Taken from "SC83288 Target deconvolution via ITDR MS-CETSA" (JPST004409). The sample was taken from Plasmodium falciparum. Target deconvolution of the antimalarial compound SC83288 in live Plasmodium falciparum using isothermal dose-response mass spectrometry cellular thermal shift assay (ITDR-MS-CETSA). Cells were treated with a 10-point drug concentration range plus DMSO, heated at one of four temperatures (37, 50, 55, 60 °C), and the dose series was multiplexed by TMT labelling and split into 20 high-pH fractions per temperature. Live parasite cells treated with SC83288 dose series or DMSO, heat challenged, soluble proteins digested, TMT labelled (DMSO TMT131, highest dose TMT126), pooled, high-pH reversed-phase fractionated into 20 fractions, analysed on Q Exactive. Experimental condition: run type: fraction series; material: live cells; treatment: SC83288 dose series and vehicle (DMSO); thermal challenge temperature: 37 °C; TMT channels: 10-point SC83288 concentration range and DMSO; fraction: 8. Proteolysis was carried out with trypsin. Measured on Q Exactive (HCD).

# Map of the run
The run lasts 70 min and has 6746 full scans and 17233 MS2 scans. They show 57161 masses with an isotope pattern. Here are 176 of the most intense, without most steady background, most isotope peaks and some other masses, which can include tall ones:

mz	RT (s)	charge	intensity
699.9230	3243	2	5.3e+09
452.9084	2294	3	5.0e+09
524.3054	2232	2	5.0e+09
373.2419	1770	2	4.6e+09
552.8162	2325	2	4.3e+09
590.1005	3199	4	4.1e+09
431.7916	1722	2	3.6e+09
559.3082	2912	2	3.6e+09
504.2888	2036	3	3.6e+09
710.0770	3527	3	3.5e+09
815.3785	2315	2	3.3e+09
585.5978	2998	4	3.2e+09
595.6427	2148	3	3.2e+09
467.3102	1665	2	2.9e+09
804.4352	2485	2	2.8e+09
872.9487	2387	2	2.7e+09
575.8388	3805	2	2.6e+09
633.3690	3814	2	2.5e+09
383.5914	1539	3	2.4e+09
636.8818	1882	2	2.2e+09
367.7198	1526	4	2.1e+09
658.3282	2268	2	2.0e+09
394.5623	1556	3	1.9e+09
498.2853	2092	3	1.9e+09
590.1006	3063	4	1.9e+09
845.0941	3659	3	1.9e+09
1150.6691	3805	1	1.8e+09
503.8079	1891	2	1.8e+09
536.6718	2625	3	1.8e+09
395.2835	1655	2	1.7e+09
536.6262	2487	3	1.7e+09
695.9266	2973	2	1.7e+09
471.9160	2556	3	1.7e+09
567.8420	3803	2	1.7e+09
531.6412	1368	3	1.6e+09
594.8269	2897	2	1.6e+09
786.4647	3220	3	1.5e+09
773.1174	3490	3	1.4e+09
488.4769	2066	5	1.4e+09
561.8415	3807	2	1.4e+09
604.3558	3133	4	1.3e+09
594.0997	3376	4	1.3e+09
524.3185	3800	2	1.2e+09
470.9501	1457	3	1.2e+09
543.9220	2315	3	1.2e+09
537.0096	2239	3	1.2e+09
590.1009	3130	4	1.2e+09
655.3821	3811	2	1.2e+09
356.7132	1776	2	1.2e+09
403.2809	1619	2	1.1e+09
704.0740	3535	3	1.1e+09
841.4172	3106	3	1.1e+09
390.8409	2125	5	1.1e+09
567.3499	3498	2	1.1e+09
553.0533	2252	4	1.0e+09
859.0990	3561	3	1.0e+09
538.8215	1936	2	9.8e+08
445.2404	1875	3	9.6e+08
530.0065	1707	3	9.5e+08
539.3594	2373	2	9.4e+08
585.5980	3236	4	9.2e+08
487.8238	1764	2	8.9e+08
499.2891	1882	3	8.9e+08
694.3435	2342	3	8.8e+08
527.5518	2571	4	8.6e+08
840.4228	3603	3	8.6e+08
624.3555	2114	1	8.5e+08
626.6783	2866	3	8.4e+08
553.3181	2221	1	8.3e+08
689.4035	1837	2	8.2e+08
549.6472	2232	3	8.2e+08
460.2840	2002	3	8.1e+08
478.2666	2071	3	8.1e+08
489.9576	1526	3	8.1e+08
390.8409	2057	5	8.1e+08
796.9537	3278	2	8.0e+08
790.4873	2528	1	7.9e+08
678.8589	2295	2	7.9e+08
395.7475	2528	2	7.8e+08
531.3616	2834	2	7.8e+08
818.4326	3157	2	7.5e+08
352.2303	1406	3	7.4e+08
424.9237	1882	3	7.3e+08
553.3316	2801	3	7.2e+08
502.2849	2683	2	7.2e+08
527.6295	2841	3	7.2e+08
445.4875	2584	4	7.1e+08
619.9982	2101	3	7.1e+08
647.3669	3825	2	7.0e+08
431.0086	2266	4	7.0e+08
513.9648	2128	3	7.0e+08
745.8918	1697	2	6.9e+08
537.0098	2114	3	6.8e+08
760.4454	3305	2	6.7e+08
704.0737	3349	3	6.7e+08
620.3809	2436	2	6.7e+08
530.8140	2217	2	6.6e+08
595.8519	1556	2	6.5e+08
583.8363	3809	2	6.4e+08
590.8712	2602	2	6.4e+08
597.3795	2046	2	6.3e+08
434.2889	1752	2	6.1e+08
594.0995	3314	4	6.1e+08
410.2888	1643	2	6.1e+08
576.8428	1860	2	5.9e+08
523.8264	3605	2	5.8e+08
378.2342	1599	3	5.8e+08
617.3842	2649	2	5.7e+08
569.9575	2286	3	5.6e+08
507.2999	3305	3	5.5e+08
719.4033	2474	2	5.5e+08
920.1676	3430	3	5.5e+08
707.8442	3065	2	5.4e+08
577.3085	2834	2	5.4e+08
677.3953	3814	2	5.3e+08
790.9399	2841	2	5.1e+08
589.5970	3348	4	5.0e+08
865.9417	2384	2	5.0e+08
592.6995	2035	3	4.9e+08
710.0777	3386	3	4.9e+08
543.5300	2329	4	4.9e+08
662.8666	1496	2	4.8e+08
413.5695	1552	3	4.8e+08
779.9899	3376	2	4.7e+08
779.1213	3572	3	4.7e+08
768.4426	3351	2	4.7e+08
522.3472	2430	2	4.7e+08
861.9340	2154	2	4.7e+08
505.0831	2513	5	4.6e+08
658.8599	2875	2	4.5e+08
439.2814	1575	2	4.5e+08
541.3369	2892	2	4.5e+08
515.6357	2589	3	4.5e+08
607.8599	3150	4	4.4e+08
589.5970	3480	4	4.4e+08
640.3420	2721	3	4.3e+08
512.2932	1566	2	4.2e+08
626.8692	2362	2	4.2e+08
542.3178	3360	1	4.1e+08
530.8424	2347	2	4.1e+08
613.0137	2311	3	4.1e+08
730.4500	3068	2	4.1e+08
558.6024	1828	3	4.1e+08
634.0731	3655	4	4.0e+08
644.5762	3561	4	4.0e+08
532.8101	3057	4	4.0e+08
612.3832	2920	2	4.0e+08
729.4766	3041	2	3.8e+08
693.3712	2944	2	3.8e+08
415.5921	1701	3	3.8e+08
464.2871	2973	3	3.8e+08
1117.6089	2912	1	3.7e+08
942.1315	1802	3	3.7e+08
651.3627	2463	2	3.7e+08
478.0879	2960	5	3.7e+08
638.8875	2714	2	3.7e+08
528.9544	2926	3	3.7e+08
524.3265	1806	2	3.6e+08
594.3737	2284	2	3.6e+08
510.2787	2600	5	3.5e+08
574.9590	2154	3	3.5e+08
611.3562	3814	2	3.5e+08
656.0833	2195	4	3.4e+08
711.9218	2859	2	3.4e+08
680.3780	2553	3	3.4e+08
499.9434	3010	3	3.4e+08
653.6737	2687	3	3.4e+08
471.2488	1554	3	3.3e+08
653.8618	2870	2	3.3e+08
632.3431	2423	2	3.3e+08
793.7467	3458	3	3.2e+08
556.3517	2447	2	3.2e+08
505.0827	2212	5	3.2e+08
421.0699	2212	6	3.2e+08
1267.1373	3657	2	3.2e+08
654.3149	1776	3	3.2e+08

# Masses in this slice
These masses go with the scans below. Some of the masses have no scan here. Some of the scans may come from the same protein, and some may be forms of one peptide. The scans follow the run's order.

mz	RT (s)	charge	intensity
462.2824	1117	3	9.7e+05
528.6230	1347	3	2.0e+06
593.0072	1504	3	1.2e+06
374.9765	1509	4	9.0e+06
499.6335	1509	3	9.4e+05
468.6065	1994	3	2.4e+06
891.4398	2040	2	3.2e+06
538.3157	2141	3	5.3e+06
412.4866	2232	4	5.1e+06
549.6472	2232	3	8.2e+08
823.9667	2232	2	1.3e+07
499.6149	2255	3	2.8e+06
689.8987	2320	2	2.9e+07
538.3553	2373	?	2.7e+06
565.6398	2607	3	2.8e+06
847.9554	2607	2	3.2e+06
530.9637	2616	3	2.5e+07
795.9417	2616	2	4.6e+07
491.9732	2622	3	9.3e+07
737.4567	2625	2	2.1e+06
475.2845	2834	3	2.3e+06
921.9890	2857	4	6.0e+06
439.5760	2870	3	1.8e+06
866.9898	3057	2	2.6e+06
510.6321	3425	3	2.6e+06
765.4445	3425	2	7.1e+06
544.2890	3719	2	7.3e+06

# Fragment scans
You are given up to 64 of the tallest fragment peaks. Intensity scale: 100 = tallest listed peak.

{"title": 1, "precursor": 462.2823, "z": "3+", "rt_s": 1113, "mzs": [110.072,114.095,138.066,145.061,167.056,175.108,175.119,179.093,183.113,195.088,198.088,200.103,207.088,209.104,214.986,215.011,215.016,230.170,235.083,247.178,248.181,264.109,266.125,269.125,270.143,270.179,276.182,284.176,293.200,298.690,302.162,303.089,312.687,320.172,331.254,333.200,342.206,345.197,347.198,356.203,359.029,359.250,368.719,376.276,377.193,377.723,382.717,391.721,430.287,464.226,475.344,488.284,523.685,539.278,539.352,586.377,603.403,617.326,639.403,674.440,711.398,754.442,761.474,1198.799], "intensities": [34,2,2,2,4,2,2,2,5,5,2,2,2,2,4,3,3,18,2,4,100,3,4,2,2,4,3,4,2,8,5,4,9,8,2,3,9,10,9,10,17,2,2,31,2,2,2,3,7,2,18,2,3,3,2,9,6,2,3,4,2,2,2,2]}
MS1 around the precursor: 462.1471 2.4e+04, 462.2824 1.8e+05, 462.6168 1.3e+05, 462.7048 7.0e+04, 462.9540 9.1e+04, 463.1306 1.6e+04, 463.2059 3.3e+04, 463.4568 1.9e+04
Ranked matches:
- (tmt)-LSHGSAQVK(tmt)	0.99
Source protein: Hemoglobin subunit alpha (HBA, P01966, Bos taurus) (or a close relative), a common contaminant
Peak identities: 110.072 -> H immonium | 376.276 -> y1 | 230.170 -> tag ion | 475.344 -> y2 | 356.203 -> b5²⁺ | 347.198 -> b5-H2O²⁺ | 586.377 -> y3-NH3 | 312.687 -> b4²⁺ | 430.287 -> b2 | 603.403 -> y3 | 284.176 -> b3²⁺ | 674.440 -> y4 | 391.721 -> b6²⁺ | 761.474 -> y5 | 382.717 -> b6-H2O²⁺ | 711.398 -> b5 | 359.250 -> y1-NH3 | 539.352 -> a3

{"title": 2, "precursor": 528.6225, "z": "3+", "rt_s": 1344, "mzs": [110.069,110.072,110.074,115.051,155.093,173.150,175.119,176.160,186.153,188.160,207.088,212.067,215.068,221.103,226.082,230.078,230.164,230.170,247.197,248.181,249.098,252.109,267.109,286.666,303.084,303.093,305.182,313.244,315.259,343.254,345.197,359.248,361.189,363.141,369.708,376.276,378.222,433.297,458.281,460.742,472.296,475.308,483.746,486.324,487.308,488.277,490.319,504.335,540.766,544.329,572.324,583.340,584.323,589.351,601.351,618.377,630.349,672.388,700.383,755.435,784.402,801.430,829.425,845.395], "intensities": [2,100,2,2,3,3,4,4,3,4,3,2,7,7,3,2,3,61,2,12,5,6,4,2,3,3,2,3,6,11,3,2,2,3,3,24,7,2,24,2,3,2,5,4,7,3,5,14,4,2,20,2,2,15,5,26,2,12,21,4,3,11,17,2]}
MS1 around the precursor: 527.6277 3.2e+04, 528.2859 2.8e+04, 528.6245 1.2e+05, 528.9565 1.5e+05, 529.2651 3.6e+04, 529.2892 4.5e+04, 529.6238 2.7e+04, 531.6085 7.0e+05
Ranked matches:
- (tmt)-IDNQEHNQK(tmt)	0.99
Source protein: HECT-type E3 ubiquitin transferase (PF3D7_0826100, Q8IB94)
Peak identities: 110.072 -> H immonium | 230.170 -> tag ion | 618.377 -> y3 | 376.276 -> y1 | 458.281 -> b2 | 700.383 -> b4 | 572.324 -> b3 | 829.425 -> b5 | 504.335 -> y2 | 672.388 -> a4 | 801.430 -> a5 | 343.254 -> b1 | 487.308 -> y2-NH3 | 378.222 -> y4²⁺ | 315.259 -> a1 | 252.109 -> int(HN) | 483.746 -> b6²⁺ | 601.351 -> y3-NH3 | 249.098 -> int(EH-H2O) | 755.435 -> y4 | 486.324 -> y2-H2O | 540.766 -> b7²⁺ | 267.109 -> int(EH) | 369.708 -> y4-NH3²⁺ | 544.329 -> a3 | 230.078 -> int(DN) | 359.248 -> y1-NH3

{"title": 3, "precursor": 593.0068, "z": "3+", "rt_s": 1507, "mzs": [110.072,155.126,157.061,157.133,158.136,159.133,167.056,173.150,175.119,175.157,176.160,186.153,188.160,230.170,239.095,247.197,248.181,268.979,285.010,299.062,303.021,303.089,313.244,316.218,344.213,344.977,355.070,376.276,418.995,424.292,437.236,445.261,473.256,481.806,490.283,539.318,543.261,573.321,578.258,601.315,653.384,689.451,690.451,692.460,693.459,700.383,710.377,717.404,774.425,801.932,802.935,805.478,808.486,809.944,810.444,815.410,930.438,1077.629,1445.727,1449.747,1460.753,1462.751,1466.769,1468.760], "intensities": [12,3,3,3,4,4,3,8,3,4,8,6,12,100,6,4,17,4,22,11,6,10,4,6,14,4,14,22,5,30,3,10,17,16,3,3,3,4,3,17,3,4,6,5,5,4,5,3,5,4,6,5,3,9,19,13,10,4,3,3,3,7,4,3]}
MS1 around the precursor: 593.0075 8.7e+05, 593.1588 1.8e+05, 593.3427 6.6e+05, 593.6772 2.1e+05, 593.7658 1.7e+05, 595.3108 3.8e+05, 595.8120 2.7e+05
Ranked matches:
- (tmt)-NEQVDDNK(tmt)K(tmt)	0.99
Source protein: Chromodomain-helicase-DNA-binding protein 1 homolog, putative (PF3D7_1023900, Q8IJG6)
Peak identities: 230.170 -> tag ion | 424.292 -> y3²⁺ | 376.276 -> y1 | 601.315 -> b3 | 473.256 -> b2 | 481.806 -> y4²⁺ | 344.213 -> b1 | 815.410 -> b5 | 930.438 -> b6 | 445.261 -> a2 | 316.218 -> a1 | 573.321 -> a3 | 700.383 -> b4 | 1077.629 -> y5 | 717.404 -> y8²⁺ | 539.318 -> y5²⁺

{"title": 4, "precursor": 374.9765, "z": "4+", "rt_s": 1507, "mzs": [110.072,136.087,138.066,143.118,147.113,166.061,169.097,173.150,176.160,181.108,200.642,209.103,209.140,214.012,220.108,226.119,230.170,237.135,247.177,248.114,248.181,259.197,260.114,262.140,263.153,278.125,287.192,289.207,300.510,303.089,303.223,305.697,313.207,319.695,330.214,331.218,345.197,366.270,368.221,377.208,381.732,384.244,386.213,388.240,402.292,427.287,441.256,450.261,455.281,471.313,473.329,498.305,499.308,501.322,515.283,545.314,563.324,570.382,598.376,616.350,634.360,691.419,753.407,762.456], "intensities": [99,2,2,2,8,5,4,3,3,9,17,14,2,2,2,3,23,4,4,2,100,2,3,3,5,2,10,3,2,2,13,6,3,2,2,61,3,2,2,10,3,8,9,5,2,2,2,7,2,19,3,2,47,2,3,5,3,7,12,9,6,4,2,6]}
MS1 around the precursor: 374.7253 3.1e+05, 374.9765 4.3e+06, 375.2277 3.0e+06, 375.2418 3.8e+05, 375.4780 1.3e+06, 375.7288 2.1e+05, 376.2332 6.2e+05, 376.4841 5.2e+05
Ranked matches:
- (tmt)-TPAVHASLDK(tmt)	0.95
Source protein: Hemoglobin subunit alpha (HBA, P01966, Bos taurus) (or a close relative), a common contaminant
Peak identities: 110.072 -> H immonium | 331.218 -> b1 | 499.308 -> b3 | 230.170 -> tag ion | 471.313 -> a3 | 209.103 -> int(HA) | 303.223 -> a1 | 598.376 -> b4 | 181.108 -> int(HA-CO) | 570.382 -> a4 | 450.261 -> y6²⁺ | 762.456 -> y5 | 237.135 -> int(VH) | 169.097 -> int(PA) | 691.419 -> y4 | 381.732 -> y5²⁺ | 441.256 -> y6-H2O²⁺ | 209.140 -> int(VH-CO) | 300.510 -> y6³⁺ | 368.221 -> b5²⁺

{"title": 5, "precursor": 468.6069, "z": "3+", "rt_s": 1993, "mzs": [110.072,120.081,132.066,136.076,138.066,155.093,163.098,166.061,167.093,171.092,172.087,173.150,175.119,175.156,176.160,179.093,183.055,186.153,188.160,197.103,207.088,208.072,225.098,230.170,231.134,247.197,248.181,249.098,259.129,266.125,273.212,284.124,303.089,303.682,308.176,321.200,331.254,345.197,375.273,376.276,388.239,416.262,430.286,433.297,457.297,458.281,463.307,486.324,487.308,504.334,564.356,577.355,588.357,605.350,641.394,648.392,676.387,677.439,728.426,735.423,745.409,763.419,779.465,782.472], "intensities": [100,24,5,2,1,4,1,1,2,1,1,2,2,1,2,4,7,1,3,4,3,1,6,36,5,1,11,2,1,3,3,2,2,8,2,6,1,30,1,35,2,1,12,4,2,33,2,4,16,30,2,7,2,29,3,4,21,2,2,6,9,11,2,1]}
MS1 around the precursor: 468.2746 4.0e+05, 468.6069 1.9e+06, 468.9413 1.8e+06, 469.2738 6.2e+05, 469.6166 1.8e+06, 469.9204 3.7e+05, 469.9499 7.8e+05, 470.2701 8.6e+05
Ranked matches:
- (tmt)-DIFASHQK(tmt)	0.95
Source protein: Zinc finger protein, putative (PF3D7_0519600, Q8I3R4)
Peak identities: 110.072 -> H immonium | 230.170 -> tag ion | 376.276 -> y1 | 458.281 -> b2 | 345.197 -> b1 | 504.334 -> y2 | 605.350 -> b3 | 120.081 -> F immonium | 676.387 -> b4 | 487.308 -> y2-NH3 | 430.286 -> a2 | 763.419 -> b5 | 745.409 -> b5-H2O | 577.355 -> a3 | 735.423 -> a5 | 225.098 -> int(SH) | 321.200 -> y3²⁺ | 648.392 -> a4 | 486.324 -> y2-H2O | 197.103 -> int(SH-CO) | 641.394 -> y3 | 207.088 -> int(SH-H2O) | 266.125 -> int(HQ) | 728.426 -> y4

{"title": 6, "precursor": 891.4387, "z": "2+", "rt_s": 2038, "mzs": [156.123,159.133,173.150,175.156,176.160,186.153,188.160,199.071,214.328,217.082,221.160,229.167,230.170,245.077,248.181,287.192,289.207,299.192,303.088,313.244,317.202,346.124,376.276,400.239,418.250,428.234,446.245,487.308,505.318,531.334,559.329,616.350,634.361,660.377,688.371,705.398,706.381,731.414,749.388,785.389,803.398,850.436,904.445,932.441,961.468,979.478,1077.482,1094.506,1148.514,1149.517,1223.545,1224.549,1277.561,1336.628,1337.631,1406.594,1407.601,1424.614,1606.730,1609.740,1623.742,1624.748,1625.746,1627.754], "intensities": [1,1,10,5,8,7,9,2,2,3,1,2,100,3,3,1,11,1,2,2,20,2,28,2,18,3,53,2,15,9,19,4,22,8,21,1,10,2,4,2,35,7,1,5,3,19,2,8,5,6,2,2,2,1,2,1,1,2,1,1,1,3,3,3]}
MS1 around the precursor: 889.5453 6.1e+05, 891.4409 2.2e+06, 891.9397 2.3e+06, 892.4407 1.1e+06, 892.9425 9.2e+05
Ranked matches:
- (tmt)-SELEN(deam)ETDEEK(tmt)	0.99
Source protein: Endoplasmin, putative (PF3D7_1222300, Q8I0V4)
Peak identities: 230.170 -> tag ion | 446.245 -> b2 | 803.398 -> b5 | 376.276 -> y1 | 634.361 -> y3 | 688.371 -> b4 | 317.202 -> b1 | 559.329 -> b3 | 979.478 -> y6 | 418.250 -> a2 | 505.318 -> y2 | 289.207 -> a1 | 531.334 -> a3 | 1094.506 -> y7 | 660.377 -> a4 | 850.436 -> y5 | 1149.517 -> b8 M+1 | 932.441 -> b6 | 1148.514 -> b8 | 749.388 -> y4 | 616.350 -> y3-H2O | 428.234 -> b2-H2O | 961.468 -> y6-H2O | 245.077 -> int(EN(deam)) | 217.082 -> int(TD) | 1224.549 -> y8 M+1 | 487.308 -> y2-H2O | 785.389 -> b5-H2O | 1077.482 -> y7-NH3 | 1277.561 -> b9 | 1223.545 -> y8 | 199.071 -> int(TD-H2O) | 346.124 -> int(N(deam)ET) | 1337.631 -> y9 M+1 | 1336.628 -> y9 | 1407.601 -> b10 M+1 | 904.445 -> a6 | 1406.594 -> b10

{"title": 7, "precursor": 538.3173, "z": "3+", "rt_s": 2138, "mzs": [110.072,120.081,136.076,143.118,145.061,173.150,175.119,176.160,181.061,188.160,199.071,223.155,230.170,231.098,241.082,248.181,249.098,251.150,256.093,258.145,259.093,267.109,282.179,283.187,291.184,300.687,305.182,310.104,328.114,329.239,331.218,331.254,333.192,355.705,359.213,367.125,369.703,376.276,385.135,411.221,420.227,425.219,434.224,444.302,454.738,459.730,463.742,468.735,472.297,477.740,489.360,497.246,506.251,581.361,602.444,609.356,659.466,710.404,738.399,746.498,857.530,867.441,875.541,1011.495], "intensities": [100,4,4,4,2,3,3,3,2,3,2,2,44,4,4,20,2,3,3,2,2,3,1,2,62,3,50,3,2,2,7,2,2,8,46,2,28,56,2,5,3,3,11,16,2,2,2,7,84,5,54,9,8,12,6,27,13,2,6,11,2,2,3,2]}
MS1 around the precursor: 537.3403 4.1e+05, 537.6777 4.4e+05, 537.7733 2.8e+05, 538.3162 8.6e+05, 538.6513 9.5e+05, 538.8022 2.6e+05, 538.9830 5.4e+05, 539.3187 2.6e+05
Ranked matches:
- (tmt)-ELHEESGILK(tmt)	0.99
Source protein: Nucleoside diphosphate hydrolase, putative (PF3D7_1349100, Q8IDK8)
Peak identities: 110.072 -> H immonium | 472.297 -> b2 | 376.276 -> y1 | 489.360 -> y2 | 305.182 -> b3²⁺ | 359.213 -> b1 | 230.170 -> tag ion | 369.703 -> b4²⁺ | 609.356 -> b3 | 444.302 -> a2 | 659.466 -> y4 | 581.361 -> a3 | 746.498 -> y5 | 434.224 -> b5²⁺ | 497.246 -> b7-H2O²⁺ | 506.251 -> b7²⁺ | 331.218 -> a1 | 468.735 -> b6-H2O²⁺ | 602.444 -> y3 | 738.399 -> b4 | 477.740 -> b6²⁺ | 241.082 -> int(EE-H2O) | 231.098 -> int(EE-CO) | 875.541 -> y6 | 251.150 -> int(LH) | 425.219 -> b5-H2O²⁺ | 267.109 -> int(HE) | 259.093 -> int(EE) | 867.441 -> b5 | 710.404 -> a4 | 258.145 -> int(SGI) | 223.155 -> int(LH-CO) | 1011.495 -> b7 | 249.098 -> int(HE-H2O) | 145.061 -> int(SG) | 857.530 -> y6-H2O

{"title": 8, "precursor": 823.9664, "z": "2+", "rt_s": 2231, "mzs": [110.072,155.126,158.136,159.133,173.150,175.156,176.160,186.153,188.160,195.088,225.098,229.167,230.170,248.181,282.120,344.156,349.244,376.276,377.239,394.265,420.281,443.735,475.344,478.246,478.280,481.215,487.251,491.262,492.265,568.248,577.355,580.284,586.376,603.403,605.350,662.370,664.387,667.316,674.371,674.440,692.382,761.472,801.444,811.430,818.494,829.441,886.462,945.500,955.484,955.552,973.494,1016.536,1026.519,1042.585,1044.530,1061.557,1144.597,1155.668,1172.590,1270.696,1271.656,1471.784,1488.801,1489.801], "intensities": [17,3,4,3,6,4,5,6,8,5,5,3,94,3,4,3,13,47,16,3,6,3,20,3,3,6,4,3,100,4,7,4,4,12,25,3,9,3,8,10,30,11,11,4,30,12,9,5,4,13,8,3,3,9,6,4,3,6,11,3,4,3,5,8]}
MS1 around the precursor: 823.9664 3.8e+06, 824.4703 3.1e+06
Compared with scan 1, the neutral mass is about 262.09 Da heavier. The peaks in common include that scan's y1, y2, y3, y4 and y5. Moved by the same mass, divided by the ion's charge: that scan's b2 to 692.382 (b4 here), b4²⁺ to 443.735 (b6²⁺ here), b5 to 973.494 (b7 here), b5²⁺ to 487.251 (b7²⁺ here).
Ranked matches:
- (tmt)-FDLSHGSAQVK(tmt)	0.99
Source protein: Hemoglobin subunit alpha (HBA, P01966, Bos taurus) (or a close relative), a common contaminant
Peak identities: 492.265 -> b2 | 230.170 -> tag ion | 376.276 -> y1 | 692.382 -> b4 | 818.494 -> y6 | 605.350 -> b3 | 475.344 -> y2 | 110.072 -> H immonium | 377.239 -> b1 | 349.244 -> a1 | 955.552 -> y7 | 603.403 -> y3 | 829.441 -> b5 | 801.444 -> a5 | 1172.590 -> b9 | 761.472 -> y5 | 674.440 -> y4 | 664.387 -> a4 | 1042.585 -> y8 | 886.462 -> b6 | 973.494 -> b7 | 674.371 -> b4-H2O | 577.355 -> a3 | 1044.530 -> b8 | 1155.668 -> y9 | 195.088 -> int(HG) | 225.098 -> int(SH) | 945.500 -> a7 | 586.376 -> y3-NH3 | 955.484 -> b7-H2O | 282.120 -> int(SHG) | 487.251 -> b7²⁺ | 1271.656 -> b10 | 811.430 -> b5-H2O | 478.246 -> b7-H2O²⁺ | 443.735 -> b6²⁺ | 1016.536 -> a8 | 1270.696 -> y10 | 478.280 -> y7²⁺ | 1144.597 -> a9 | 344.156 -> int(GSAQ) | 1026.519 -> b8-H2O

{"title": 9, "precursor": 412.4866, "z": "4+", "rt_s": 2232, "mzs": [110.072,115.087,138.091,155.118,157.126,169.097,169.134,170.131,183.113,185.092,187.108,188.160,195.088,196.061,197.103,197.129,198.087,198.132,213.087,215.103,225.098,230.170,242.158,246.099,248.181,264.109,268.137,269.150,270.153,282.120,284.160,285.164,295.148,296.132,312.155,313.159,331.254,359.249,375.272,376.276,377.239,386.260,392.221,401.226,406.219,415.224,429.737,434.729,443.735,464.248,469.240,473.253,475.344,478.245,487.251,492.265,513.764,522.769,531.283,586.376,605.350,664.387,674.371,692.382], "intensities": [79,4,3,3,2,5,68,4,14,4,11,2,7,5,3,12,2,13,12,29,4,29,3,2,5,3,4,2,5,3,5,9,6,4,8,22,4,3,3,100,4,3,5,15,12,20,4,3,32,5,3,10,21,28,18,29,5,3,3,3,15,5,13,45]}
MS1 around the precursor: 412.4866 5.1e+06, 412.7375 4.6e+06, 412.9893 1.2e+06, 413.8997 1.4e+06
Same neutral mass as scan 8, at another charge and at about the same time. Recurring here: that scan's b1, b2, b3, b4, b6²⁺, b7²⁺, y1 and y2.
Ranked matches:
- (tmt)-FDLSHGSAQVK(tmt)	0.99
Source protein: Hemoglobin subunit alpha (HBA, P01966, Bos taurus) (or a close relative), a common contaminant
Peak identities: 376.276 -> y1 | 110.072 -> H immonium | 692.382 -> b4 | 443.735 -> b6²⁺ | 230.170 -> tag ion | 492.265 -> b2 | 478.245 -> b7-H2O²⁺ | 475.344 -> y2 | 415.224 -> b5²⁺ | 487.251 -> b7²⁺ | 605.350 -> b3 | 674.371 -> b4-H2O | 406.219 -> b5-H2O²⁺ | 195.088 -> int(HG) | 664.387 -> a4 | 513.764 -> b8-H2O²⁺ | 377.239 -> b1 | 225.098 -> int(SH) | 434.729 -> b6-H2O²⁺ | 282.120 -> int(SHG) | 264.109 -> int(SHG-H2O) | 522.769 -> b8²⁺ | 586.376 -> y3-NH3 | 359.249 -> y1-NH3 | 197.103 -> int(SH-CO)

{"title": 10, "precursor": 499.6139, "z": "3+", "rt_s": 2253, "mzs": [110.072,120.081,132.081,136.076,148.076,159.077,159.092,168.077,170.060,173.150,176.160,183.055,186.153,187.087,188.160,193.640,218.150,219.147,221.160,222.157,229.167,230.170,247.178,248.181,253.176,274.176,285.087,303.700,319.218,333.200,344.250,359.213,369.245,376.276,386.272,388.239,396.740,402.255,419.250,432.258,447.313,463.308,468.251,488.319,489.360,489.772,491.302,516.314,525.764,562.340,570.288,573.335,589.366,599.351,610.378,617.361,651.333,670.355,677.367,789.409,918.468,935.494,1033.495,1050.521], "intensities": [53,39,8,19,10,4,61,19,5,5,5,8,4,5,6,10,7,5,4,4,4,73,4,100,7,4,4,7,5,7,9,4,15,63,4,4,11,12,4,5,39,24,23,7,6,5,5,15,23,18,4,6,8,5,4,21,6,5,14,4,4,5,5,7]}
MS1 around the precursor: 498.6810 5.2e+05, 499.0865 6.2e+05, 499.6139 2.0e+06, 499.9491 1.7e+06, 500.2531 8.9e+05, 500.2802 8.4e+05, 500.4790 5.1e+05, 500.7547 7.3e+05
Ranked matches:
- (tmt)-RFTWDDAK(tmt)	0.99
Source protein: V-type proton ATPase subunit C (PF3D7_0106100, Q8I280)
Peak identities: 230.170 -> tag ion | 376.276 -> y1 | 159.092 -> W immonium | 447.313 -> y2 | 120.081 -> F immonium | 525.764 -> b6²⁺ | 468.251 -> b5²⁺ | 617.361 -> b3-NH3 | 562.340 -> y3 | 516.314 -> b2-NH3 | 677.367 -> y4 | 193.640 -> b1²⁺ | 1050.521 -> b6 | 1033.495 -> b6-NH3 | 935.494 -> b5 | 386.272 -> b1 | 918.468 -> b5-NH3

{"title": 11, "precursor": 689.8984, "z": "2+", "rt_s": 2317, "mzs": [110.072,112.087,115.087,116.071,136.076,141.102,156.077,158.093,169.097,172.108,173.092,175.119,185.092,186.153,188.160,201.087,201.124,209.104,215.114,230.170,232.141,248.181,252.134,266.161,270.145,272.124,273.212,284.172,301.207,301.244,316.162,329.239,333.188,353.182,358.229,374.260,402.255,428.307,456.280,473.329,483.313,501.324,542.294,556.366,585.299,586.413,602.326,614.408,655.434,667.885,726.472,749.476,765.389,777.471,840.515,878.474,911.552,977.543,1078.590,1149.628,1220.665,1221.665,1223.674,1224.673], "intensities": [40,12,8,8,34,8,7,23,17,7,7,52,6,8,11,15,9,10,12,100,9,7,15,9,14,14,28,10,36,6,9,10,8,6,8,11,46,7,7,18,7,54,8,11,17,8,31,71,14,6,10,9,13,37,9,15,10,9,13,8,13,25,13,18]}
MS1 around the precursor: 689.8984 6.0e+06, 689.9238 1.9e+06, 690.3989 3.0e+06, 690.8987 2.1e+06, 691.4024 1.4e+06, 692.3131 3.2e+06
Ranked matches:
- (tmt)-ATVLYPATTGR	0.99
Source protein: 1-cys peroxidoxin (1-CysPxn, Q9XXW9)
Peak identities: 230.170 -> tag ion | 614.408 -> b4 | 501.324 -> b3 | 175.119 -> y1 | 402.255 -> b2 | 777.471 -> b5 | 301.207 -> b1 | 136.076 -> Y immonium | 602.326 -> y6 | 273.212 -> a1 | 158.093 -> y1-NH3 | 473.329 -> a3 | 169.097 -> int(PA) | 585.299 -> y6-NH3 | 878.474 -> y8 | 252.134 -> int(PAT-H2O) | 270.145 -> int(PAT) | 1078.590 -> y10 | 765.389 -> y7 | 215.114 -> y2-NH3 | 112.087 -> R-NH3 immonium | 374.260 -> a2 | 316.162 -> y3-NH3 | 232.141 -> y2 | 749.476 -> a5 | 977.543 -> y9 | 201.124 -> int(TV) | 586.413 -> a4 | 141.102 -> int(PA-CO) | 333.188 -> y3 | 173.092 -> int(AT) | 483.313 -> b3-H2O

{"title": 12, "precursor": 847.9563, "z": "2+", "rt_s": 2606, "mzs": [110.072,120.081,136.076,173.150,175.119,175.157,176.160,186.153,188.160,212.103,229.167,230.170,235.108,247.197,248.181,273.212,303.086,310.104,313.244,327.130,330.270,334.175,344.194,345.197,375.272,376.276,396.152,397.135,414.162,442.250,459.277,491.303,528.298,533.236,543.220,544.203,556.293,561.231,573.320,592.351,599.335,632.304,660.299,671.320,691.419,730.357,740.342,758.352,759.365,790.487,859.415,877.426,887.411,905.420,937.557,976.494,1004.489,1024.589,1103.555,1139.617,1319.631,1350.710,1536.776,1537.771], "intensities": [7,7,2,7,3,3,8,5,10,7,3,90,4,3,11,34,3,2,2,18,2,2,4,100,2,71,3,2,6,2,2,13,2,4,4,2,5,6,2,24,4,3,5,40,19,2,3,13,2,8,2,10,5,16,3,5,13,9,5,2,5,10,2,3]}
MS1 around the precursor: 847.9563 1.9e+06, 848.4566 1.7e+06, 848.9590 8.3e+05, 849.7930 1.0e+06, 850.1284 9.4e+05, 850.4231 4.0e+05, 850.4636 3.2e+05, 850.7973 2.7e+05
Ranked matches:
- (tmt)-DPNDSFVVTDK(tmt)	0.99
Source protein: U6 snRNA-associated Sm-like protein LSm7, putative (PF3D7_1209200, Q8I5V6)
Peak identities: 345.197 -> b1 | 230.170 -> tag ion | 376.276 -> y1 | 671.320 -> b4 | 592.351 -> y3 | 691.419 -> y4 | 327.130 -> int(PND) | 905.420 -> b6 | 1004.489 -> b7 | 758.352 -> b5 | 491.303 -> y2 | 877.426 -> a6 | 1350.710 -> y10 | 1024.589 -> y7 | 790.487 -> y5 | 212.103 -> int(PN) | 120.081 -> F immonium | 414.162 -> int(PNDS) | 561.231 -> int(PNDSF) | 1319.631 -> b10 | 1103.555 -> b8 | 976.494 -> a7 | 556.293 -> b3 | 887.411 -> b6-H2O | 660.299 -> int(PNDSFV) | 235.108 -> int(SF) | 937.557 -> y6 | 740.342 -> b5-H2O | 442.250 -> b2 | 528.298 -> a3 | 334.175 -> int(SFV) | 1139.617 -> y8 | 730.357 -> a5

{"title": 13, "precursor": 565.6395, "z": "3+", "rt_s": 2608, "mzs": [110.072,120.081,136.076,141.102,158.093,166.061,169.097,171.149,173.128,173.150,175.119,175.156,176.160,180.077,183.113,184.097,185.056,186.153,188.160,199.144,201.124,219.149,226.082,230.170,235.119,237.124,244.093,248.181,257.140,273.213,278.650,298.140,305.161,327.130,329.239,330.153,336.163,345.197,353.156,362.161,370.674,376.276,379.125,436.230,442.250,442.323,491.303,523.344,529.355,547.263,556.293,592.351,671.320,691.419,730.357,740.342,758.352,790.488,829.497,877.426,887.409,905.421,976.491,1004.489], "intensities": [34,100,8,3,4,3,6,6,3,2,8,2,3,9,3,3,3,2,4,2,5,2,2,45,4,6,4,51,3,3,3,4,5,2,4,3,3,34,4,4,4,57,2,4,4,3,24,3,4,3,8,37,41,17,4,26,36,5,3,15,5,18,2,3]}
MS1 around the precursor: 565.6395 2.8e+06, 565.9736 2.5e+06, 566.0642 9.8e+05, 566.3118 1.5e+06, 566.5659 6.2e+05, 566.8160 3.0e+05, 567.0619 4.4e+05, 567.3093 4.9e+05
Same neutral mass as scan 12, at another charge and at about the same time. Shared peaks include scan 12's b5, b6, b7, y1, y2, y3, y4 and y5.
Ranked matches:
- (tmt)-DPNDSFVVTDK(tmt)	0.99
Source protein: U6 snRNA-associated Sm-like protein LSm7, putative (PF3D7_1209200, Q8I5V6)
Peak identities: 120.081 -> F immonium | 376.276 -> y1 | 230.170 -> tag ion | 671.320 -> b4 | 592.351 -> y3 | 758.352 -> b5 | 345.197 -> b1 | 740.342 -> b5-H2O | 491.303 -> y2 | 905.421 -> b6 | 691.419 -> y4 | 877.426 -> a6 | 556.293 -> b3 | 171.149 -> int(VV-CO) | 887.409 -> b6-H2O | 790.488 -> y5 | 201.124 -> int(VT) | 730.357 -> a5 | 442.250 -> b2 | 1004.489 -> b7 | 173.128 -> int(VT-CO) | 183.113 -> int(VT-H2O) | 327.130 -> int(PND) | 976.491 -> a7 | 199.144 -> int(VV)

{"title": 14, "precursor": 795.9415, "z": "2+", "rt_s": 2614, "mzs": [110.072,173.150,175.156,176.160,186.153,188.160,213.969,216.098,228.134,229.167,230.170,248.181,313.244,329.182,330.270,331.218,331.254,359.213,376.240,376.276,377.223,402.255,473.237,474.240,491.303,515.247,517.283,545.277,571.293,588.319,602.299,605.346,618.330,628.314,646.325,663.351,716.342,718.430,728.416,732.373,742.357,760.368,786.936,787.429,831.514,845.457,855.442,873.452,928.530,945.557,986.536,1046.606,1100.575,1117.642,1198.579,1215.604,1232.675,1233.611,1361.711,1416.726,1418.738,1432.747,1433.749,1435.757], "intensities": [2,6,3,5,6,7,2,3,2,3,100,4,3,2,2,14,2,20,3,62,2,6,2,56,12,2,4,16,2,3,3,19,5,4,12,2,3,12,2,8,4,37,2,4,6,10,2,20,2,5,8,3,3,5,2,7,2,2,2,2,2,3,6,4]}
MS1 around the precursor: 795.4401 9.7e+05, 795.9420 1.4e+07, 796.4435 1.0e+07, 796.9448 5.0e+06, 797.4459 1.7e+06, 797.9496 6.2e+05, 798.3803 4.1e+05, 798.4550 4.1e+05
Ranked matches:
- (tmt)-EDATNLLNDK(tmt)	0.99
Source protein: Endoplasmin, putative (PF3D7_1222300, Q8I0V4)
Peak identities: 230.170 -> tag ion | 376.276 -> y1 | 474.240 -> b2 | 760.368 -> b5 | 873.452 -> b6 | 359.213 -> b1 | 605.346 -> y3 | 545.277 -> b3 | 331.218 -> a1 | 646.325 -> b4 | 718.430 -> y4 | 491.303 -> y2 | 845.457 -> a6 | 986.536 -> b7 | 732.373 -> a5 | 1215.604 -> b9 | 831.514 -> y5 | 618.330 -> a4 | 1117.642 -> y8 | 945.557 -> y6 | 517.283 -> a3 | 742.357 -> b5-H2O | 628.314 -> b4-H2O | 787.429 -> precursor-NH3²⁺ | 1100.575 -> b8 | 216.098 -> int(TN) | 588.319 -> y3-NH3 | 1046.606 -> y7 | 1198.579 -> b9-NH3 | 786.936 -> precursor-H2O²⁺ | 228.134 -> int(NL) | 928.530 -> y6-NH3 | 329.182 -> int(TNL) | 1232.675 -> y9 | 855.442 -> b6-H2O

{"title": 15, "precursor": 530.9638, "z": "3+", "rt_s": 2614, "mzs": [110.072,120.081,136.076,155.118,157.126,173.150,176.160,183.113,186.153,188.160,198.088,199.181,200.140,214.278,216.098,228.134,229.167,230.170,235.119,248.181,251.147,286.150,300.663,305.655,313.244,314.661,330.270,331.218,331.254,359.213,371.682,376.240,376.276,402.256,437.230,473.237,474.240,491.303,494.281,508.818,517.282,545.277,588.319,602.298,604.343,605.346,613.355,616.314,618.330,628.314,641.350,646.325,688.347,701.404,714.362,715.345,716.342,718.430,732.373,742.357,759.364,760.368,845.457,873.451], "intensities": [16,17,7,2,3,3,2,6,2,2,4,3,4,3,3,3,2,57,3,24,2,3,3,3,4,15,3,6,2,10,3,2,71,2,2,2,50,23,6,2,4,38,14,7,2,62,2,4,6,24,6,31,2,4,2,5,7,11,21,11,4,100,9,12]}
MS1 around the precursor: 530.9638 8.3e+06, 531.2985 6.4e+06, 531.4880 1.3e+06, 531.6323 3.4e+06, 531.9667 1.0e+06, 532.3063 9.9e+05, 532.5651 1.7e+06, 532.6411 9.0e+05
Same neutral mass as scan 14, in a different charge state and at about the same time. Recurring here: scan 14's b3, b4, b5, b6, y1, y2, y3 and y4.
Ranked matches:
- (tmt)-EDATNLLNDK(tmt)	0.99
Source protein: Endoplasmin, putative (PF3D7_1222300, Q8I0V4)
Peak identities: 760.368 -> b5 | 376.276 -> y1 | 605.346 -> y3 | 230.170 -> tag ion | 474.240 -> b2 | 545.277 -> b3 | 646.325 -> b4 | 628.314 -> b4-H2O | 491.303 -> y2 | 732.373 -> a5 | 588.319 -> y3-NH3 | 873.451 -> b6 | 742.357 -> b5-H2O | 718.430 -> y4 | 359.213 -> b1 | 845.457 -> a6 | 618.330 -> a4 | 331.218 -> a1 | 198.088 -> int(TN-H2O) | 200.140 -> int(NL-CO) | 517.282 -> a3 | 701.404 -> y4-NH3 | 216.098 -> int(TN) | 228.134 -> int(NL)

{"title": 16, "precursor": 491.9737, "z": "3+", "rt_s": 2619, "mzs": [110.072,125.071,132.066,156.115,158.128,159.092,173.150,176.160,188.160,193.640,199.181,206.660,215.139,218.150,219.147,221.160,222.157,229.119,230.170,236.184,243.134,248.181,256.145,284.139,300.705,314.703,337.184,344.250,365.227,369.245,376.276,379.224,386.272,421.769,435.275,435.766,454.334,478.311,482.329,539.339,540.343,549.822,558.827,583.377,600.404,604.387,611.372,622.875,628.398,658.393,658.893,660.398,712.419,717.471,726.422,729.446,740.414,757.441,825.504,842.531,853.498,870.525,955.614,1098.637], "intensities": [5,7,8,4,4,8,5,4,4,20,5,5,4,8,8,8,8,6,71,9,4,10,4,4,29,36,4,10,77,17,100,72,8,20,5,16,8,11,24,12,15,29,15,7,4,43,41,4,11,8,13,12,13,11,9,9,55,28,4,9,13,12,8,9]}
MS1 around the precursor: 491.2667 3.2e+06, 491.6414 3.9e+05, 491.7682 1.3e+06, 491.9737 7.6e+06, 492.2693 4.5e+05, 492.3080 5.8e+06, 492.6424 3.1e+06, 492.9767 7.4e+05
Ranked matches:
- (tmt)-RLEELLDK(tmt)	0.60
- (tmt)-RIEELVEK(tmt)	0.35
More than one sequence is compatible with the scan.
Source protein: Eukaryotic translation initiation factor 2 subunit 1 (eIF2alpha, Q8IBH7), if the peptide is right
Peak identities for the first candidate: 376.276 -> y1 | 379.224 -> b4²⁺ | 230.170 -> tag ion | 740.414 -> b4-NH3 | 604.387 -> y3 | 611.372 -> b3-NH3 | 314.703 -> b3²⁺ | 549.822 -> b7²⁺ | 757.441 -> b4 | 482.329 -> b2-NH3 | 193.640 -> b1²⁺ | 435.766 -> b5²⁺ | 853.498 -> b5-NH3 | 870.525 -> b5 | 628.398 -> b3 | 717.471 -> y4 | 842.531 -> a5 | 729.446 -> a4 | 1098.637 -> b7 | 386.272 -> b1 | 229.119 -> int(LD) | 600.404 -> a3 | 215.139 -> int(LE-CO) | 243.134 -> int(LE)

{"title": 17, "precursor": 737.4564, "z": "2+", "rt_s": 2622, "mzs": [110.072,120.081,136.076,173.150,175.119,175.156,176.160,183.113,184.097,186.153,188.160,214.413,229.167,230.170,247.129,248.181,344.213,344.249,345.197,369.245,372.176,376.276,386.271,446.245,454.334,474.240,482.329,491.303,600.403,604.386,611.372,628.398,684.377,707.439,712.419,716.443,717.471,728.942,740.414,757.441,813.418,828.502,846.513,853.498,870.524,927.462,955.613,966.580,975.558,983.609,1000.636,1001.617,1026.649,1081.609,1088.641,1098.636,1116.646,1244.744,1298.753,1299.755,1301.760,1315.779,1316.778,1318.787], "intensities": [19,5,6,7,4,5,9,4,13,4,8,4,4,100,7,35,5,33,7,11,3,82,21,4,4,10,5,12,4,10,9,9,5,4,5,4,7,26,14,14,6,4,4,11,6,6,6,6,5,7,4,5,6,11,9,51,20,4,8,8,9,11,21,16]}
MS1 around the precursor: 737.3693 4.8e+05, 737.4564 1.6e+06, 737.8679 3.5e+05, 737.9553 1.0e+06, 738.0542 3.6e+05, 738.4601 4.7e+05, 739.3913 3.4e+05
Ranked matches:
- (tmt)-RLEELLDK(tmt)	0.99
Source protein: Eukaryotic translation initiation factor 2 subunit 1 (eIF2alpha, Q8IBH7)
Peak identities: 230.170 -> tag ion | 376.276 -> y1 | 1098.636 -> b7 | 728.942 -> precursor-NH3²⁺ | 386.271 -> b1 | 740.414 -> b4-NH3 | 757.441 -> b4 | 491.303 -> y2 | 1081.609 -> b7-NH3 | 853.498 -> b5-NH3 | 604.386 -> y3 | 628.398 -> b3 | 1088.641 -> y7 | 611.372 -> b3-NH3 | 717.471 -> y4 | 983.609 -> b6 | 955.613 -> a6 | 870.524 -> b5 | 966.580 -> b6-NH3 | 482.329 -> b2-NH3 | 975.558 -> y6 | 846.513 -> y5 | 828.502 -> y5-H2O | 600.403 -> a3 | 372.176 -> int(LEE)

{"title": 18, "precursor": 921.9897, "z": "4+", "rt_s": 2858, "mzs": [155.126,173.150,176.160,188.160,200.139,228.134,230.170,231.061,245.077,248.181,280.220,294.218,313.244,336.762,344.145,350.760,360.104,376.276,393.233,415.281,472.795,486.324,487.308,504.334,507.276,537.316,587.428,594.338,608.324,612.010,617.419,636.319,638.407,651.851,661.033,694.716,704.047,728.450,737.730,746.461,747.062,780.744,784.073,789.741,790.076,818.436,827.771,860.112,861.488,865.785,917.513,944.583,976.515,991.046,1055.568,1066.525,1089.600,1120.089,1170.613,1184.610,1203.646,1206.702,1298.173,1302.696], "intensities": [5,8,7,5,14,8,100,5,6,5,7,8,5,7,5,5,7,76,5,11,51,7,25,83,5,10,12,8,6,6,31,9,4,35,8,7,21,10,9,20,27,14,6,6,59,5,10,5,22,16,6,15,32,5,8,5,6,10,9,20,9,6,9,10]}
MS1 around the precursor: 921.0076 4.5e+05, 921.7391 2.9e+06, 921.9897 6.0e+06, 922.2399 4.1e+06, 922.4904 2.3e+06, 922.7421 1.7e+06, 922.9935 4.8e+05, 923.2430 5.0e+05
Ranked matches:
- (tmt)-K(tmt)IEDENDSSK(tmt)FEEEINIDDEIQK(tmt) as its M+1 isotope	0.99
Source protein: Endoplasmin, putative (PF3D7_1222300, Q8I0V4)
Peak identities: 230.170 -> tag ion | 504.334 -> y2 | 376.276 -> y1 | 790.076 -> b14³⁺ | 472.795 -> b4²⁺ | 651.851 -> b7²⁺ | 976.515 -> y6 | 617.419 -> y3 | 747.062 -> b13³⁺ | 487.308 -> y2-NH3 | 861.488 -> y5 | 704.047 -> b12³⁺ | 1184.610 -> b14²⁺ | 746.461 -> y4 | 865.785 -> b16³⁺ | 944.583 -> b4 | 200.139 -> int(IN-CO) | 587.428 -> b1 | 415.281 -> b3²⁺ | 537.316 -> b5²⁺ | 1120.089 -> b13²⁺ | 827.771 -> b15³⁺ | 728.450 -> y4-H2O | 1302.696 -> b7 | 1203.646 -> y8 | 1298.173 -> b16²⁺ | 294.218 -> b1²⁺ | 228.134 -> int(IN) | 661.033 -> b11³⁺ | 594.338 -> b6²⁺ | 1055.568 -> b12²⁺ | 360.104 -> int(DDE) | 486.324 -> y2-H2O | 1089.600 -> y7 | 612.010 -> b10³⁺ | 245.077 -> int(ED) | 917.513 -> b10²⁺ | 231.061 -> int(DD) | 991.046 -> b11²⁺ | 344.145 -> int(IDD) | 350.760 -> b2²⁺

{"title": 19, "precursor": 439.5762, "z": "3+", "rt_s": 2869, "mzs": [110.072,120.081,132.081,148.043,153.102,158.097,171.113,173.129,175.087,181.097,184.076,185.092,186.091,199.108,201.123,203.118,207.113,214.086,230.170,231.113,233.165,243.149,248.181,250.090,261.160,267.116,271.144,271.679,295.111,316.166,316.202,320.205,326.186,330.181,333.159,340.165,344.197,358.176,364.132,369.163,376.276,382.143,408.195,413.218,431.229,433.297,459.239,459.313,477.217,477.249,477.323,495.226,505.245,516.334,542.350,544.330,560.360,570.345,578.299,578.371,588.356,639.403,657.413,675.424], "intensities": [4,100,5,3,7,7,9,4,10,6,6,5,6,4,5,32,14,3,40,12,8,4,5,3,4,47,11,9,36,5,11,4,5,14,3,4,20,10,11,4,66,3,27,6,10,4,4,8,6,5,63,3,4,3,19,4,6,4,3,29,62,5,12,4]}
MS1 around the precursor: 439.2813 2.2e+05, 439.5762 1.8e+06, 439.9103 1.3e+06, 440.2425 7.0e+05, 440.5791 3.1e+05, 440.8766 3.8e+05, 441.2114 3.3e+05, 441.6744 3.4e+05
Ranked matches:
- M(ox)FLSFPTTK(tmt)	0.99
Source protein: Hemoglobin subunit alpha (HBA, P01966, Bos taurus) (or a close relative), a common contaminant
Peak identities: 120.081 -> F immonium | 376.276 -> y1 | 477.323 -> y2 | 267.116 -> a2 | 230.170 -> tag ion | 295.111 -> b2 | 578.371 -> y3 | 408.195 -> b3 | 344.197 -> b3-CH4SO | 231.113 -> b2-CH4SO | 657.413 -> y4-H2O | 431.229 -> b4-CH4SO | 171.113 -> int(PT-CO) | 459.313 -> y2-H2O | 233.165 -> int(FL-CO) | 477.217 -> b4-H2O | 181.097 -> int(PT-H2O) | 560.360 -> y3-H2O | 201.123 -> int(LS) | 173.129 -> int(LS-CO) | 261.160 -> int(FL) | 199.108 -> int(PT) | 675.424 -> y4 | 578.299 -> b5-CH4SO | 495.226 -> b4

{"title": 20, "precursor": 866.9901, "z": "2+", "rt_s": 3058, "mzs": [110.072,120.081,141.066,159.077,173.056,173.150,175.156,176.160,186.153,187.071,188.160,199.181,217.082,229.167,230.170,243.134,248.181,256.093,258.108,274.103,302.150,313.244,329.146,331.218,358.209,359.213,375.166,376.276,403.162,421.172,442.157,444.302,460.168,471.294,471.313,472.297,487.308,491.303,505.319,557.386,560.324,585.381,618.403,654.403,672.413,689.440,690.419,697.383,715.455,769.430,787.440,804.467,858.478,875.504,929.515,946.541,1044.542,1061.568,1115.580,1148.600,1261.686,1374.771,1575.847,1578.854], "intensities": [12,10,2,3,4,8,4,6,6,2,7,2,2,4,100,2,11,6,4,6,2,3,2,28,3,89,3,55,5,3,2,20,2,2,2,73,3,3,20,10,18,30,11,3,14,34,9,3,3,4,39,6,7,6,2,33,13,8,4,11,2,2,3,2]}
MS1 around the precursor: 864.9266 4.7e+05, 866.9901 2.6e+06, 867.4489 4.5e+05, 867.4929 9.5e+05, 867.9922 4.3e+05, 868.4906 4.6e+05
Ranked matches:
- (tmt)-ELISN(deam)AADALEK(tmt)	0.99
Source protein: Endoplasmin, putative (PF3D7_1222300, Q8I0V4)
Peak identities: 230.170 -> tag ion | 359.213 -> b1 | 472.297 -> b2 | 376.276 -> y1 | 787.440 -> b5 | 689.440 -> y4 | 946.541 -> y7 | 585.381 -> b3 | 331.218 -> a1 | 505.319 -> y2 | 444.302 -> a2 | 672.413 -> b4 | 1044.542 -> b8 | 618.403 -> y3 | 1148.600 -> y9 | 557.386 -> a3 | 1061.568 -> y8 | 858.478 -> b6 | 256.093 -> int(SN(deam)A-H2O) | 875.504 -> y6 | 804.467 -> y5 | 274.103 -> int(SN(deam)A) | 1115.580 -> b9 | 258.108 -> int(N(deam)AA) | 769.430 -> b5-H2O | 159.077 -> int(N(deam)A-CO) | 487.308 -> y2-H2O | 654.403 -> b4-H2O | 1261.686 -> y10 | 929.515 -> b7 | 329.146 -> int(AADA) | 187.071 -> int(N(deam)A) | 243.134 -> int(LE) | 1374.771 -> y11

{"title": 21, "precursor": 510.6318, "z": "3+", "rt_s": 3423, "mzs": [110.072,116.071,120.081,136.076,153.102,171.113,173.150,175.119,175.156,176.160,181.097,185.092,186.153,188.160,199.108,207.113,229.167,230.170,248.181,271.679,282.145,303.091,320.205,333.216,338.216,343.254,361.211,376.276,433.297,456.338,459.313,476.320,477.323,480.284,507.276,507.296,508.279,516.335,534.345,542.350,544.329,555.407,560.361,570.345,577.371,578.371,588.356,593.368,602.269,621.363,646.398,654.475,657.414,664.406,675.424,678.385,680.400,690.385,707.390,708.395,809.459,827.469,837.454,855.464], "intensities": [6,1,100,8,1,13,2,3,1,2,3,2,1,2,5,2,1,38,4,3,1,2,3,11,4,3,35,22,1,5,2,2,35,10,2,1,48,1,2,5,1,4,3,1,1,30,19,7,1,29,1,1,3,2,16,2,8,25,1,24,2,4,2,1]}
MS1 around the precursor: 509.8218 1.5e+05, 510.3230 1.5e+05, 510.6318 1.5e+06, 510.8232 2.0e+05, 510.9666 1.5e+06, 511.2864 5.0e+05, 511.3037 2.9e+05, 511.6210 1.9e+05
Relative to scan 19, the neutral mass is about 213.17 Da heavier. Recurring here: that scan's y1, y2, y3 and y4. Shifted by that mass: that scan's b2 to 508.279, b3 to 621.363, b4 to 708.395.
Ranked matches:
- (tmt)-MFLSFPTTK(tmt)	0.99
Source protein: Hemoglobin subunit alpha (HBA, P01966, Bos taurus) (or a close relative), a common contaminant
Peak identities: 120.081 -> F immonium | 508.279 -> b2 | 230.170 -> tag ion | 477.323 -> y2 | 361.211 -> b1 | 578.371 -> y3 | 621.363 -> b3 | 690.385 -> b4-H2O | 708.395 -> b4 | 376.276 -> y1 | 675.424 -> y4 | 171.113 -> int(PT-CO) | 333.216 -> a1 | 480.284 -> a2 | 680.400 -> a4 | 593.368 -> a3 | 199.108 -> int(PT) | 338.216 -> y4²⁺ | 827.469 -> a5 | 181.097 -> int(PT-H2O) | 657.414 -> y4-H2O | 560.361 -> y3-H2O | 459.313 -> y2-H2O | 837.454 -> b5-H2O | 855.464 -> b5

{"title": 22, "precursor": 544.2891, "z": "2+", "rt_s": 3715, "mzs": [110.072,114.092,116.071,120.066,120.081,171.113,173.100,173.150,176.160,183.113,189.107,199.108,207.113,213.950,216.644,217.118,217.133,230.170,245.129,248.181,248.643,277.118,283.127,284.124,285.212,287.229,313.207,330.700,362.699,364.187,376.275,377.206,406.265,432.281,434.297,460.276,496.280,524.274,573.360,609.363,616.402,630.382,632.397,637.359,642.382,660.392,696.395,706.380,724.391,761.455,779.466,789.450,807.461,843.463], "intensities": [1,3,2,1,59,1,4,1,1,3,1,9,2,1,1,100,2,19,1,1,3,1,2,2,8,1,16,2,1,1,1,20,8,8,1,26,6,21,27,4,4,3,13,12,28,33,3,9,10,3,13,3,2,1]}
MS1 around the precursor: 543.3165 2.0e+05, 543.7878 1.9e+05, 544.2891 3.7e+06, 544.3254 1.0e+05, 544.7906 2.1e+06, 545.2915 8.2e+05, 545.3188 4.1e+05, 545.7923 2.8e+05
Ranked matches:
- (tmt)-M(ox)FLSFPT	0.99
Source protein: Hemoglobin subunit alpha (HBA, P01966, Bos taurus) (or a close relative), a common contaminant
Peak identities: 217.118 -> y2 | 120.081 -> F immonium | 660.392 -> b4-CH4SO | 573.360 -> b3-CH4SO | 460.276 -> b2-CH4SO | 524.274 -> b2 | 377.206 -> b1 | 230.170 -> tag ion | 637.359 -> b3 | 724.391 -> b4 | 199.108 -> y2-H2O | 706.380 -> b4-H2O | 496.280 -> a2 | 609.363 -> a3 | 696.395 -> a4 | 217.133 -> int(FP-CO) | 807.461 -> b5-CH4SO | 120.066 -> y1 | 245.129 -> int(FP) | 364.187 -> y3

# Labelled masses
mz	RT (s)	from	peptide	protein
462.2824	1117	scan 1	(tmt)-LSHGSAQVK(tmt)	HBA of Bos taurus (or a close relative), a contaminant
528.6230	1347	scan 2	(tmt)-IDNQEHNQK(tmt)	HECT-type E3 ubiquitin transferase (Q8IB94)
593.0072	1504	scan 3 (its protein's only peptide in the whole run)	(tmt)-NEQVDDNK(tmt)K(tmt)	Chromodomain-helicase-DNA-binding protein 1 homolog, putative (Q8IJG6) (rests on one peptide)
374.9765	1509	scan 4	(tmt)-TPAVHASLDK(tmt)	HBA of Bos taurus (or a close relative), a contaminant
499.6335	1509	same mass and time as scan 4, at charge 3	(tmt)-TPAVHASLDK(tmt)	HBA of Bos taurus (or a close relative), a contaminant
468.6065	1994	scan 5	(tmt)-DIFASHQK(tmt)	Zinc finger protein, putative (Q8I3R4)
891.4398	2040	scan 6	(tmt)-SELEN(deam)ETDEEK(tmt)	Endoplasmin, putative (Q8I0V4)
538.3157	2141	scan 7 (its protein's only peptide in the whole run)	(tmt)-ELHEESGILK(tmt)	Nucleoside diphosphate hydrolase, putative (Q8IDK8) (rests on one peptide)
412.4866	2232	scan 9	(tmt)-FDLSHGSAQVK(tmt)	HBA of Bos taurus (or a close relative), a contaminant
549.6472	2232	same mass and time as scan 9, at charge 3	(tmt)-FDLSHGSAQVK(tmt)	HBA of Bos taurus (or a close relative), a contaminant
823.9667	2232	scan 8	(tmt)-FDLSHGSAQVK(tmt)	HBA of Bos taurus (or a close relative), a contaminant
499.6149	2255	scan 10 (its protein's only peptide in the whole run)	(tmt)-RFTWDDAK(tmt)	V-type proton ATPase subunit C (Q8I280) (rests on one peptide)
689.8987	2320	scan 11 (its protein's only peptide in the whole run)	(tmt)-ATVLYPATTGR	1-CysPxn (rests on one peptide)
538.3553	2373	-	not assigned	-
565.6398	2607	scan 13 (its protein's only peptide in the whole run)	(tmt)-DPNDSFVVTDK(tmt)	U6 snRNA-associated Sm-like protein LSm7, putative (Q8I5V6) (rests on one peptide)
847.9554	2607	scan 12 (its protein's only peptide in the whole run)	(tmt)-DPNDSFVVTDK(tmt)	U6 snRNA-associated Sm-like protein LSm7, putative (Q8I5V6) (rests on one peptide)
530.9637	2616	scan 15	(tmt)-EDATNLLNDK(tmt)	Endoplasmin, putative (Q8I0V4)
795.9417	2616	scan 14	(tmt)-EDATNLLNDK(tmt)	Endoplasmin, putative (Q8I0V4)
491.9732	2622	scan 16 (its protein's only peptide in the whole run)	(tmt)-RLEELLDK(tmt) (uncertain)	eIF2alpha, if the peptide is right (rests on one peptide)
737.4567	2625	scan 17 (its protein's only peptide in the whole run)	(tmt)-RLEELLDK(tmt)	eIF2alpha (rests on one peptide)
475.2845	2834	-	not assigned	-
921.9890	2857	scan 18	(tmt)-K(tmt)IEDENDSSK(tmt)FEEEINIDDEIQK(tmt) as its M+1 isotope	Endoplasmin, putative (Q8I0V4)
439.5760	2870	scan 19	M(ox)FLSFPTTK(tmt)	HBA of Bos taurus (or a close relative), a contaminant
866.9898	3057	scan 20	(tmt)-ELISN(deam)AADALEK(tmt)	Endoplasmin, putative (Q8I0V4)
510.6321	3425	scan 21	(tmt)-MFLSFPTTK(tmt)	HBA of Bos taurus (or a close relative), a contaminant
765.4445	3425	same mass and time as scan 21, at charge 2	(tmt)-MFLSFPTTK(tmt)	HBA of Bos taurus (or a close relative), a contaminant
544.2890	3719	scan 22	(tmt)-M(ox)FLSFPT	HBA of Bos taurus (or a close relative), a contaminant

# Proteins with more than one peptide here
- Scans 1, 4, 8, 9, 19, 21 and 22: 5 peptides of Hemoglobin subunit alpha (HBA, P01966, Bos taurus), a common contaminant. These scans cover residues 33-41, 47-57 and 119-128 of its 142 residues.
- Scans 6, 14, 15, 18 and 20: 4 peptides of Endoplasmin, putative (PF3D7_1222300, Q8I0V4). These scans cover residues 102-113, 249-258, 479-489 and 783-805 of its 821 residues.